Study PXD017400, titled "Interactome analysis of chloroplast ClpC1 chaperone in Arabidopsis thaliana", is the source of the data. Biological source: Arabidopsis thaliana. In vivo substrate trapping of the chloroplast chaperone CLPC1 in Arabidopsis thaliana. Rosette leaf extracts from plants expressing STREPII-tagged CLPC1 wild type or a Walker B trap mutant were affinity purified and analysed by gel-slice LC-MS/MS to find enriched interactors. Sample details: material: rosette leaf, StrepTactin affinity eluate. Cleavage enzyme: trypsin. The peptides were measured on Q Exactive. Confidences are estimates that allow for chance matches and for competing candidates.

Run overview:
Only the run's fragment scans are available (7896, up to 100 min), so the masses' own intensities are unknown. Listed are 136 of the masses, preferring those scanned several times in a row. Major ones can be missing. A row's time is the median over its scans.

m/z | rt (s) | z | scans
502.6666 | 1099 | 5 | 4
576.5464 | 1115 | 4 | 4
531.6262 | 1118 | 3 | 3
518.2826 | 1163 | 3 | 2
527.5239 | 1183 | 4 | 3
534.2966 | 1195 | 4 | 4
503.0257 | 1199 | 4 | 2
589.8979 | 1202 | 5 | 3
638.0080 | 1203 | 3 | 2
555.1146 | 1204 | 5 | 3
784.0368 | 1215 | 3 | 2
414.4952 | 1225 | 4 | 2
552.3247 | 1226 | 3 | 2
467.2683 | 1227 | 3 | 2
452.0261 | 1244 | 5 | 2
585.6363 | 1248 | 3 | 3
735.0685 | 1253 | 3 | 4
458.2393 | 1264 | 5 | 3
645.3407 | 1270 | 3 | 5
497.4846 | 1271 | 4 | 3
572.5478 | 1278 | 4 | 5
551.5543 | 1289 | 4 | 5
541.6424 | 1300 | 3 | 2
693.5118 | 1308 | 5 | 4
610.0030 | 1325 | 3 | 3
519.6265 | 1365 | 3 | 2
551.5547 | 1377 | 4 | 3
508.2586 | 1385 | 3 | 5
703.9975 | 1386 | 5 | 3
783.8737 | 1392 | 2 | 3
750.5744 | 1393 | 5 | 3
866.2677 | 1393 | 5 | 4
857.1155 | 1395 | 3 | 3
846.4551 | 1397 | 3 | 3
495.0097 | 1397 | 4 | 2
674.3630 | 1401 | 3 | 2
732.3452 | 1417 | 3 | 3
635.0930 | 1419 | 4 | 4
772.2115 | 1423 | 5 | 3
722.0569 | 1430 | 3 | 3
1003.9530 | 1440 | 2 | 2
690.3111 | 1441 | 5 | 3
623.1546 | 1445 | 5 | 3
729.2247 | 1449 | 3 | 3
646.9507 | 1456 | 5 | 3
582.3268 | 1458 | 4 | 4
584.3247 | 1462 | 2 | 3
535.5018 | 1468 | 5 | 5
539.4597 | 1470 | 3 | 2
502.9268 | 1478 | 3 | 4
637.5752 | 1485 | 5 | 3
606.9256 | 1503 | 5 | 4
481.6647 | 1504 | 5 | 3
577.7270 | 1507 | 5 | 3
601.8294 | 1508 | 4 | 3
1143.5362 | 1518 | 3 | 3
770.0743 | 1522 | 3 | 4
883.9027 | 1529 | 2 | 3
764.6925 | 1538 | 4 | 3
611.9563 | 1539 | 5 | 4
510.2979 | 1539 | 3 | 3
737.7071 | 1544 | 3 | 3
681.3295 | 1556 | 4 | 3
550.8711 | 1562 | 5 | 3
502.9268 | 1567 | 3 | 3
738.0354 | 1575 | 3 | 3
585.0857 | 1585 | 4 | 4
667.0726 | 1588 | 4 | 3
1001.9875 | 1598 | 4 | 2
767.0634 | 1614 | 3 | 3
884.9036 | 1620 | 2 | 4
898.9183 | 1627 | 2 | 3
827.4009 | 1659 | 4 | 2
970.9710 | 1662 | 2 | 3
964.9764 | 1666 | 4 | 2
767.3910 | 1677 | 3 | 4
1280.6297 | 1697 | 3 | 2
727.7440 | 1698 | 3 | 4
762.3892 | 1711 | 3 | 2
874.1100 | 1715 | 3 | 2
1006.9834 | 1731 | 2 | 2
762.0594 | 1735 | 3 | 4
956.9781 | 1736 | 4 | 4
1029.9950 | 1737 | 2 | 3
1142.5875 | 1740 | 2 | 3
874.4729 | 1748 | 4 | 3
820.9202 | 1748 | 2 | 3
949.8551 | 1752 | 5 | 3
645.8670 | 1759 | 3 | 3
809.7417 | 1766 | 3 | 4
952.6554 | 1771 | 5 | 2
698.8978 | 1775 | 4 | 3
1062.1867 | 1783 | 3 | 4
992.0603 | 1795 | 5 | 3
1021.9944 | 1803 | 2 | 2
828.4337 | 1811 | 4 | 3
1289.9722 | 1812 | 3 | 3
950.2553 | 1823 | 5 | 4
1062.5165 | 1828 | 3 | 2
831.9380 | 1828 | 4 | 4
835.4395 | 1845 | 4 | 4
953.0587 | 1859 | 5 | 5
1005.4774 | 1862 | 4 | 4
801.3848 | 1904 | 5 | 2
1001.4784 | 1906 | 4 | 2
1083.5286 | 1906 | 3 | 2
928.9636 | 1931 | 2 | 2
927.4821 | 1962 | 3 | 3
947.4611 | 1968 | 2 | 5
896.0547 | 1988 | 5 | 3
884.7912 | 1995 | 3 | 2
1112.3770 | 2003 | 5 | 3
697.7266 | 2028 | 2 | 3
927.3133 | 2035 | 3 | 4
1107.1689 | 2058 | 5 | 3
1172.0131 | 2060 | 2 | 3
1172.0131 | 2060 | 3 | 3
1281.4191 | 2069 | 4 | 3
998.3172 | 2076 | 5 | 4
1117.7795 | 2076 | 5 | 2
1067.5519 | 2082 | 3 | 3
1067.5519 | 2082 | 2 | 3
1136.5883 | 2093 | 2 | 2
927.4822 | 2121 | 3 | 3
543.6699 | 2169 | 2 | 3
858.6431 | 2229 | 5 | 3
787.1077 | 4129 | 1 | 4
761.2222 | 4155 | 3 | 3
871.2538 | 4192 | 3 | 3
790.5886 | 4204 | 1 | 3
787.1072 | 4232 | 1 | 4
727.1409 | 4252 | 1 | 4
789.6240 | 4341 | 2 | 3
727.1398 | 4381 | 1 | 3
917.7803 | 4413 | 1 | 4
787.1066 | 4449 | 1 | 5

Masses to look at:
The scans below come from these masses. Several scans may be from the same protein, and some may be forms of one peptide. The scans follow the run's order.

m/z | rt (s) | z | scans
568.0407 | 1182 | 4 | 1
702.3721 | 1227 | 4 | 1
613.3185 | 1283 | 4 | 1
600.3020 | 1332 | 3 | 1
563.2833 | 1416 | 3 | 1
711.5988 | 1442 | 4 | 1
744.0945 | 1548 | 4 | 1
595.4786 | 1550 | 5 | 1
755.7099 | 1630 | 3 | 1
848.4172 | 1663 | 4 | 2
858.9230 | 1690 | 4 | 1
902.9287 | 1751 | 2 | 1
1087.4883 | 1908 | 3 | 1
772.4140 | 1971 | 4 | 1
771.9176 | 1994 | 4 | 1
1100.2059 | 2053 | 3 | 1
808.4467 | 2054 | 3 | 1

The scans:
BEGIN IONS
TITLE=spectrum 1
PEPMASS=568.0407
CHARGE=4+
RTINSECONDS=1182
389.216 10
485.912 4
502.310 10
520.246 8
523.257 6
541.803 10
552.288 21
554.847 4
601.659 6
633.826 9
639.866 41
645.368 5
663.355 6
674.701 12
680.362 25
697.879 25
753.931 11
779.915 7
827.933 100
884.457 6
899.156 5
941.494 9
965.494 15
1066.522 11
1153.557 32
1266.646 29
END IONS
Ion assignments:
663.355,y5
965.494,y8 +STN
1066.522,y9 +T
1153.557,y10 +S
1266.646,y11 +I
633.826,y11++
697.879,y12++ +K
827.933,y14++ +PY
552.288,y14+++
941.494,y16++ +NI
389.216,int PYK
Plausible peptides: {"AC(+57.02)GVNIPYKISTSTNC(+57.02)KTVR": 0.90}
From: Non-specific lipid-transfer protein 1 (LTP1, Q42589)

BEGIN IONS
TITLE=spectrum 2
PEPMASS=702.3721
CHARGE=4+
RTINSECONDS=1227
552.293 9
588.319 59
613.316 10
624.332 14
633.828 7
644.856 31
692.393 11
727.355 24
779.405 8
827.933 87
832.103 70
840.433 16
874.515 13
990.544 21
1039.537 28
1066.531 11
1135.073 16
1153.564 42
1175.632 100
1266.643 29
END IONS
Compared with scan 1, the neutral mass is about 537.33 Da heavier. Shared peaks include that scan's y9, y10, y11, y11++, y14++ and y14+++.
Ion assignments:
1066.531,y9
1153.564,y10 +S
1266.643,y11 +I
633.828,y11++
779.405,y13++ +YK
827.933,y14++ +P
552.293,y14+++
1135.073,y20++
832.103,y22+++ +PK
1039.537,b11
613.316,int PKAC(+57.02)GV
Plausible peptides: {"AAGIPKAC(+57.02)GVNIPYKISTSTNC(+57.02)KTVR": 0.90}
From: Non-specific lipid-transfer protein 1 (LTP1, Q42589)

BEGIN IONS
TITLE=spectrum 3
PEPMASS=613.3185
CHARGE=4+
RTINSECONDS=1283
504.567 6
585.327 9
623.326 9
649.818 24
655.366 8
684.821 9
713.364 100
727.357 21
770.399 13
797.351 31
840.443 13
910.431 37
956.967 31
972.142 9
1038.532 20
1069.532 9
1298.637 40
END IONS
Compared with scan 2, this peptide measures about 356.21 Da lighter. Moved by the same mass, divided by the ion's charge: that scan's y10 to 797.351 (y7 here), y11 to 910.431 (y8 here), y14++ to 649.818 (y11++ here), y20++ to 956.967 (y17++ here), y22+++ to 713.364 (y19+++ here).
Ion assignments:
797.351,y7
910.431,y8 +I
1038.532,y9 +K
1298.637,y11 +PY
649.818,y11++
956.967,y17++
1069.532,y19++ +PK
713.364,y19+++
Plausible peptides: {"AAGIPKAC(+57.02)GVNIPYKISTSTNC(+57.02)K": 0.90}
From: Non-specific lipid-transfer protein 1 (LTP1, Q42589)

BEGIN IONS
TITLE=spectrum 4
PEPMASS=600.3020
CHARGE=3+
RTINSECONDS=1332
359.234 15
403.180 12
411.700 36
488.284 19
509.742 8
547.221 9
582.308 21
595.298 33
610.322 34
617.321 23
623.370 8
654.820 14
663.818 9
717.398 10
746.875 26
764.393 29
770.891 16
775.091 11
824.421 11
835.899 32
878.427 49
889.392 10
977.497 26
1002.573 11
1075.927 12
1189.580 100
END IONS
Ion assignments:
359.234,y3 +LAR
488.284,y4 +E
617.321,y5 +E
764.393,y6 +F
878.427,y7 +N
977.497,y8 +V
1189.580,y10 +PD
595.298,y10++
663.818,y11++ +H
835.899,y14++ +MNV
610.322,b5
411.700,b7++ +PD
654.820,y11-H2O++
403.180,b7-NH3++
509.742,b9-NH3++
Plausible peptides: {"KMNVHPDVNFEELAR": 0.99}
From: 26S proteasome regulatory subunit 6A homolog A (RPT5A, Q9SEI2)

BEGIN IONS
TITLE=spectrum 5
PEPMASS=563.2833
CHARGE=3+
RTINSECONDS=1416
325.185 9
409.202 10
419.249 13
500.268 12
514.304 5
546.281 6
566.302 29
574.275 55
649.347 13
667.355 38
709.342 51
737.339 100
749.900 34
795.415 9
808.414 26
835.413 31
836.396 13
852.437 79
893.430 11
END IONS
Ion assignments:
566.302,y4
667.355,y5 +T
795.415,y6 +Q
852.437,y7 +G
574.275,b6
737.339,b7 +Y
893.430,b9 +VG
649.347,y5-H2O
835.413,y7-NH3
546.281,a6
709.342,a7
Plausible peptides: {"RAMTGGYVGQTFFPR": 0.90}
From: NEDD8-conjugating enzyme Ubc12 (RCE1, Q9SDY5)

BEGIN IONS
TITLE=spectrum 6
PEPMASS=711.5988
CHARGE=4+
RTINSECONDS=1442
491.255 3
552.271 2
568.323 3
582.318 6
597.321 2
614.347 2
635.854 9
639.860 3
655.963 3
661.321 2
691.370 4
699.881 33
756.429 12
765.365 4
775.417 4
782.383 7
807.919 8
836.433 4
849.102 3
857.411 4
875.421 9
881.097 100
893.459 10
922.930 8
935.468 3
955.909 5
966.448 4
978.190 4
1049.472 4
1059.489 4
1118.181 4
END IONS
Ion assignments:
635.854,y14++
699.881,y15++ +Q
756.429,y16++ +I
836.433,y17++ +C(+57.02)
893.459,y18++ +N
881.097,y25+++
691.370,y15-NH3++
Plausible peptides: {"TTPDRQQAC(+57.02)NC(+57.02)IQGAARALGSGLNAGR": 0.60}
From: Non-specific lipid-transfer protein 1 (LTP1, Q42589), if the peptide is right

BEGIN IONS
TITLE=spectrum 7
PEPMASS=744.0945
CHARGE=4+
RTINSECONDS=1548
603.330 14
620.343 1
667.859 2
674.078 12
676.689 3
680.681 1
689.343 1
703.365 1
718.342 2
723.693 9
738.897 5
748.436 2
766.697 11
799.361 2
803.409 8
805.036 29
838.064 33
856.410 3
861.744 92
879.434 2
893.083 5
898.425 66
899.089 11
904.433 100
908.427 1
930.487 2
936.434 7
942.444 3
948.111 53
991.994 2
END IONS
Ion assignments:
620.343,y5
748.436,y6 +K
603.330,y9++ +WRD
667.859,y10++ +E
703.365,y11++ +A
738.897,y12++ +A
803.409,y13++ +E
942.444,y15++ +YD
680.681,y16+++ +R
723.693,y17+++ +E
766.697,y18+++ +E
805.036,y19+++ +D
838.064,y20+++ +V
861.744,y21+++ +A
904.433,y22+++ +Q
948.111,y23+++ +M
Plausible peptides: {"MMQAVDEERYDEAAEWRDKLGQFR": 0.99}
From: Bifunctional nuclease 1 (BBD1, Q9FWS6)

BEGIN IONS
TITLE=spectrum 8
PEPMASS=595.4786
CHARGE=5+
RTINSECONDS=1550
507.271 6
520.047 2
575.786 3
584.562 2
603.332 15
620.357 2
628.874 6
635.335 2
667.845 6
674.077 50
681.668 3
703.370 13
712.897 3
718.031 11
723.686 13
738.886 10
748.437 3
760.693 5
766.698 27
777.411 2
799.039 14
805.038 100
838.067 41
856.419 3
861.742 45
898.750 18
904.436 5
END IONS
Same neutral mass as scan 7, at another charge and at about the same time. The peaks in common include that scan's y11++, y12++, y17+++, y18+++, y19+++, y20+++, y21+++ and y22+++.
Ion assignments:
507.271,y4
620.357,y5 +L
748.437,y6 +K
603.332,y9++ +WRD
667.845,y10++ +E
703.370,y11++ +A
738.886,y12++ +A
723.686,y17+++
766.698,y18+++ +E
805.038,y19+++ +D
838.067,y20+++ +V
861.742,y21+++ +A
904.436,y22+++ +Q
Plausible peptides: {"MMQAVDEERYDEAAEWRDKLGQFR": 0.99}
From: Bifunctional nuclease 1 (BBD1, Q9FWS6)

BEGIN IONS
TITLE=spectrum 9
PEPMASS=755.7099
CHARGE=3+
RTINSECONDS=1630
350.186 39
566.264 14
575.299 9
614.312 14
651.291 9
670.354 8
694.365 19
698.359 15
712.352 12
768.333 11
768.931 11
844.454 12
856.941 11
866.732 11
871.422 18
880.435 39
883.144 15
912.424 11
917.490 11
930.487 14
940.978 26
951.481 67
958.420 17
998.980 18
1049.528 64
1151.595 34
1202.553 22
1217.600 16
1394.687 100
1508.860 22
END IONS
Ion assignments:
566.264,y4
694.365,y5 +K
880.435,y6 +W
951.481,y7 +A
1151.595,y9 +TV
1394.687,y11 +GW
940.978,y17++
871.422,b10
Plausible peptides: {"PATDGSGTALGWTVAWKNNYR": 0.90}
From: Streptavidin (P22629, Streptomyces avidinii), a common contaminant

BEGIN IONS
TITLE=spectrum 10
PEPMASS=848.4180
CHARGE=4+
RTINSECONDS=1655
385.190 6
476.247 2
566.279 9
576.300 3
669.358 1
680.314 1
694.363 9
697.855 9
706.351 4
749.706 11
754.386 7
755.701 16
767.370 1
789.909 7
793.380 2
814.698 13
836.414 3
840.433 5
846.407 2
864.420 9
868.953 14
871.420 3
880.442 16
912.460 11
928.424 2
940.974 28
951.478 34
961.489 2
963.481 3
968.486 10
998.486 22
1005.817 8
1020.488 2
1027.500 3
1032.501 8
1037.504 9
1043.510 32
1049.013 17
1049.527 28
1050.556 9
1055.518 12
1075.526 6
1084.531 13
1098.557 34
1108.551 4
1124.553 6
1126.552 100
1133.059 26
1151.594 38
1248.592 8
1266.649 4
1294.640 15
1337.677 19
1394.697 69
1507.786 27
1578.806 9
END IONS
Against scan 9, the neutral mass is about 1125.54 Da heavier. Recurring here: that scan's y5, y6, y7, y9, y11 and y17++.
Ion assignments:
694.363,y5
880.442,y6 +W
951.478,y7 +A
476.247,y7++
1050.556,y8 +V
1151.594,y9 +T
576.300,y9++
1337.677,y10 +W
1394.697,y11 +G
697.855,y11++
1507.786,y12 +L
754.386,y12++
1578.806,y13 +A
789.909,y13++
840.433,y14++ +T
868.953,y15++ +G
912.460,y16++ +S
940.974,y17++ +G
998.486,y18++ +D
1049.013,y19++ +T
1084.531,y20++ +A
1133.059,y21++ +P
755.701,y21+++
1005.817,y28+++
1043.510,y29+++ +L
968.486,b8
1055.518,b9 +S
1126.552,b10 +A
1294.640,b12 +PA
1027.500,b21++
1075.526,y20-H2O++
1124.553,y21-NH3++
1037.504,b9-H2O
1108.551,b10-H2O
1098.557,a10
1266.649,a12
Plausible peptides: {"YVLTGRYDSAPATDGSGTALGWTVAWKNNYR": 0.99}
From: Streptavidin (P22629, Streptomyces avidinii), a common contaminant

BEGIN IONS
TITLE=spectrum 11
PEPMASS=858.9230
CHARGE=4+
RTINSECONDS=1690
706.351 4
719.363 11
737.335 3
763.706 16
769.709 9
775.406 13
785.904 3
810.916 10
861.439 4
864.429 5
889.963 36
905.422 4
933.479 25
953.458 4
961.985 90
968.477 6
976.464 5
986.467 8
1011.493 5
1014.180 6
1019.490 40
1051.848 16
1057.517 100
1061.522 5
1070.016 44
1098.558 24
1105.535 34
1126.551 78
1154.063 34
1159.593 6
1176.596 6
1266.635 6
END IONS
Compared with scan 10, this peptide measures about 42.02 Da heavier. The peaks in common include scan 10's b8 and b10. Moved by the same mass, divided by the ion's charge: scan 10's y12++ to 775.406, y13++ to 810.916, y14++ to 861.439, y15++ to 889.963, y16++ to 933.479.
Ion assignments:
775.406,y12++
810.916,y13++ +A
861.439,y14++ +T
889.963,y15++ +G
933.479,y16++ +S
961.985,y17++ +G
1019.490,y18++ +D
1070.016,y19++ +T
1105.535,y20++ +A
1154.063,y21++ +P
769.709,y21+++
1057.517,y29+++
968.477,b8
1126.551,b10 +SA
905.422,y6-NH3
976.464,y7-NH3
1176.596,y9-NH3
953.458,y17-NH3++
1098.558,a10
Plausible peptides: {"YVLTGRYDSAPATDGSGTALGWTVAWK(+42.01)NNYR": 0.90}
From: Streptavidin (P22629, Streptomyces avidinii), a common contaminant

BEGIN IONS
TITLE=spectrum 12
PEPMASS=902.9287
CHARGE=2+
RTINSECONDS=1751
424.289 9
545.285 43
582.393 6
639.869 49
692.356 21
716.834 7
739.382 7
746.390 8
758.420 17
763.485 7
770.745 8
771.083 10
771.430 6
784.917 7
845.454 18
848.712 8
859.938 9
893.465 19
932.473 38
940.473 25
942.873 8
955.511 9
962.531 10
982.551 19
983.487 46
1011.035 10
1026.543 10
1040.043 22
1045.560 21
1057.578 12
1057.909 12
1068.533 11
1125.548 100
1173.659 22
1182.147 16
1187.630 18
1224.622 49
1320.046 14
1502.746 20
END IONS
Ion assignments:
545.285,y4
692.356,y5 +F
940.473,y7 +TF
1068.533,y8 +Q
1125.548,y9 +G
1224.622,y10 +V
Plausible peptides: {"AMTGGYVGQTFFPRC(+57.02)I": 0.90}
From: NEDD8-conjugating enzyme Ubc12 (RCE1, Q9SDY5)

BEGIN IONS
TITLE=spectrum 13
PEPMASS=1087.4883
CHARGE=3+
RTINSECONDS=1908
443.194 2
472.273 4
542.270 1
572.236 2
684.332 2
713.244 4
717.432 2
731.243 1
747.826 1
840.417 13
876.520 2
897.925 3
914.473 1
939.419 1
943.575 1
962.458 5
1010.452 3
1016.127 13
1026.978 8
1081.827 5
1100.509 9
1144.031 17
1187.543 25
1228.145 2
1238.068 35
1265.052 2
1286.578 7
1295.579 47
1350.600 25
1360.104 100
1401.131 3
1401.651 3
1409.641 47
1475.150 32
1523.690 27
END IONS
Ion assignments:
717.432,y6
684.332,y12++
840.417,y15++ +QLA
897.925,y16++ +D
962.458,y17++ +E
1026.978,y18++ +E
1100.509,y19++ +F
1144.031,y20++ +S
1187.543,y21++ +S
1238.068,y22++ +T
1295.579,y23++ +D
1360.104,y24++ +E
1409.641,y25++ +V
1475.150,y26++ +M
1523.690,y27++ +P
1016.127,y27+++
443.194,b4
542.270,b5 +V
1286.578,y23-H2O++
1401.131,y25-NH3++
1081.827,parent-NH3+++
572.236,int PMVED
Plausible peptides: {"(+42.01)-ATPMVEDTSSFEEDQLASMSTEDITRATR": 0.99}
From: 26S proteasome regulatory subunit 6A homolog A (RPT5A, Q9SEI2)

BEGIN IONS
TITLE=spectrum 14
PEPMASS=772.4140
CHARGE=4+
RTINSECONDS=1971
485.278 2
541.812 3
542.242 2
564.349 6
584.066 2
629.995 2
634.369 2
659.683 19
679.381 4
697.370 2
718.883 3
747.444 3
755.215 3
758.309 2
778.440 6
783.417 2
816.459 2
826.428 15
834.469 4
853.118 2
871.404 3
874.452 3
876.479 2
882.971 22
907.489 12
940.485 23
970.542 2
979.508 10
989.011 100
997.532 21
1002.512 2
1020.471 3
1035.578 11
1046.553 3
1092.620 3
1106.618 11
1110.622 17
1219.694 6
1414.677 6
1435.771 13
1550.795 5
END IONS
Ion assignments:
564.349,y4
679.381,y5 +D
778.440,y6 +V
907.489,y7 +E
1035.578,y8 +K
1106.618,y9 +A
1219.694,y10 +L
1550.795,y13 +DSE
882.971,y15++ +LT
940.485,y16++ +D
989.011,y17++ +P
659.683,y17+++
697.370,y18+++ +L
747.444,b6
834.469,b7 +S
997.532,b8 +Y
1110.622,b9 +L
1435.771,b12 +PDL
826.428,b14++ +TD
874.452,y15-NH3++
816.459,b7-H2O
979.508,b8-H2O
1092.620,b9-H2O
542.242,int PDLTD
Plausible peptides: {"KKFETLSYLPDLTDSELAKEVDYLIR": 0.99}
From: Ribulose bisphosphate carboxylase small subunit 1A, chloroplastic (RBCS-1A, P10795)

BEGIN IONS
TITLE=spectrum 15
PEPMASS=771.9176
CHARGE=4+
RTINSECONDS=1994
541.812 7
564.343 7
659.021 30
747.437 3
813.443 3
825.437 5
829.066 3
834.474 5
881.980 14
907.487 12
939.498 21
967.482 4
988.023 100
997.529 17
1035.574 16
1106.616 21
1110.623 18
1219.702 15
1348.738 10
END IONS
Ion assignments:
564.343,y4
907.487,y7 +EVD
1035.574,y8 +K
1106.616,y9 +A
1219.702,y10 +L
1348.738,y11 +E
825.437,y14++ +SDV
881.980,y15++ +L
939.498,y16++ +D
988.023,y17++ +P
659.021,y17+++
747.437,b6
834.474,b7 +S
997.529,b8 +Y
1110.623,b9 +L
Plausible peptides: {"KKFETLSYLPDLSDVELAKEVDYLLR": 0.99}
From: Ribulose bisphosphate carboxylase small subunit 2B, chloroplastic (RBCS-2B, P10797) (or a close relative)

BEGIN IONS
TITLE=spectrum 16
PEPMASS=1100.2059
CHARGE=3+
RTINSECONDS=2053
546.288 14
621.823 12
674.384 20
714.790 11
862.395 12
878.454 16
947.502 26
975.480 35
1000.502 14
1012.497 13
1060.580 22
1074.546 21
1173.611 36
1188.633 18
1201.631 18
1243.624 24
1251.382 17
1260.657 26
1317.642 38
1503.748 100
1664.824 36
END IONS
Ion assignments:
546.288,y6
674.384,y7 +K
947.502,y10 +CAV
1060.580,y11 +I
1188.633,y12 +Q
1503.748,y15 +GEE
862.395,b8
975.480,b9 +I
1074.546,b10 +V
1173.611,b11 +V
1260.657,b12 +S
1664.824,b16
1243.624,b12-NH3
621.823,b12-H2O++
Plausible peptides: {"LGFDEGKDIVVSVMSSMGEEQICAVKEVGGGK": 0.90}
From: Eukaryotic translation initiation factor 5A-2 (ELF5A-2, Q93VP3)

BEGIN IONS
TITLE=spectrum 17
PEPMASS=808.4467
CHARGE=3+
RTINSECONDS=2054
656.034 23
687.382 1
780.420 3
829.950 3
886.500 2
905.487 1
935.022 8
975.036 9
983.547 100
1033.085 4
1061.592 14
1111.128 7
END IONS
Ion assignments:
687.382,y13++
780.420,y14++ +W
829.950,y15++ +V
886.500,y16++ +L
935.022,y17++ +P
983.547,y18++ +P
1033.085,y19++ +V
1061.592,y20++ +G
1111.128,y21++ +V
975.036,y18-NH3++
Plausible peptides: {"AMVGVPPLVWSQTLEAAASRLAR": 0.90}
From: hypothetical protein (At5g66590, A0A5S9YHU9)

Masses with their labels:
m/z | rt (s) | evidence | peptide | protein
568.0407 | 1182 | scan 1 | AC(+57.02)GVNIPYKISTSTNC(+57.02)KTVR | LTP1
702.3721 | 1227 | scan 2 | AAGIPKAC(+57.02)GVNIPYKISTSTNC(+57.02)KTVR | LTP1
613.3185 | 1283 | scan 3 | AAGIPKAC(+57.02)GVNIPYKISTSTNC(+57.02)K | LTP1
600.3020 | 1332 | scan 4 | KMNVHPDVNFEELAR | RPT5A
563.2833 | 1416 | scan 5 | RAMTGGYVGQTFFPR | RCE1
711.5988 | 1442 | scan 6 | TTPDRQQAC(+57.02)NC(+57.02)IQGAARALGSGLNAGR (uncertain) | LTP1, if the peptide is right
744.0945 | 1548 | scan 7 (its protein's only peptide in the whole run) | MMQAVDEERYDEAAEWRDKLGQFR | BBD1 (rests on one peptide)
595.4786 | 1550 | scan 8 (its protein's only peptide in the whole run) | MMQAVDEERYDEAAEWRDKLGQFR | BBD1 (rests on one peptide)
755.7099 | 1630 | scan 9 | PATDGSGTALGWTVAWKNNYR | Streptavidin (P22629) of Streptomyces avidinii, a contaminant
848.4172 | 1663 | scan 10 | YVLTGRYDSAPATDGSGTALGWTVAWKNNYR | Streptavidin (P22629) of Streptomyces avidinii, a contaminant
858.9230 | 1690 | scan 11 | YVLTGRYDSAPATDGSGTALGWTVAWK(+42.01)NNYR | Streptavidin (P22629) of Streptomyces avidinii, a contaminant
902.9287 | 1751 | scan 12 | AMTGGYVGQTFFPRC(+57.02)I | RCE1
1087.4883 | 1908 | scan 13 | (+42.01)-ATPMVEDTSSFEEDQLASMSTEDITRATR | RPT5A
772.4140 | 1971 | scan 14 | KKFETLSYLPDLTDSELAKEVDYLIR | RBCS-1A
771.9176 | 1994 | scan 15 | KKFETLSYLPDLSDVELAKEVDYLLR | RBCS-2B (or a close relative)
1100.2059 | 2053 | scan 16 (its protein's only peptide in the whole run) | LGFDEGKDIVVSVMSSMGEEQICAVKEVGGGK | ELF5A-2 (rests on one peptide)
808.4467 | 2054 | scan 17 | AMVGVPPLVWSQTLEAAASRLAR | hypothetical protein (A0A5S9YHU9)

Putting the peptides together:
- Scans 1, 2 and 3: 3 peptides of Non-specific lipid-transfer protein 1 (LTP1, Q42589). These scans cover residues 93-118 of its 118 residues. Scan 6 may belong here too.
- Scans 4 and 13: 2 peptides of 26S proteasome regulatory subunit 6A homolog A (RPT5A, Q9SEI2). These scans cover residues 2-30 and 357-371 of its 424 residues.
- Scans 5 and 12: 2 peptides of NEDD8-conjugating enzyme Ubc12 (RCE1, Q9SDY5). These scans cover residues 168-184 of its 184 residues.
- Scans 9, 10 and 11: 2 peptides of Streptavidin (P22629, Streptomyces avidinii), a common contaminant. These scans cover residues 78-108 of its 183 residues.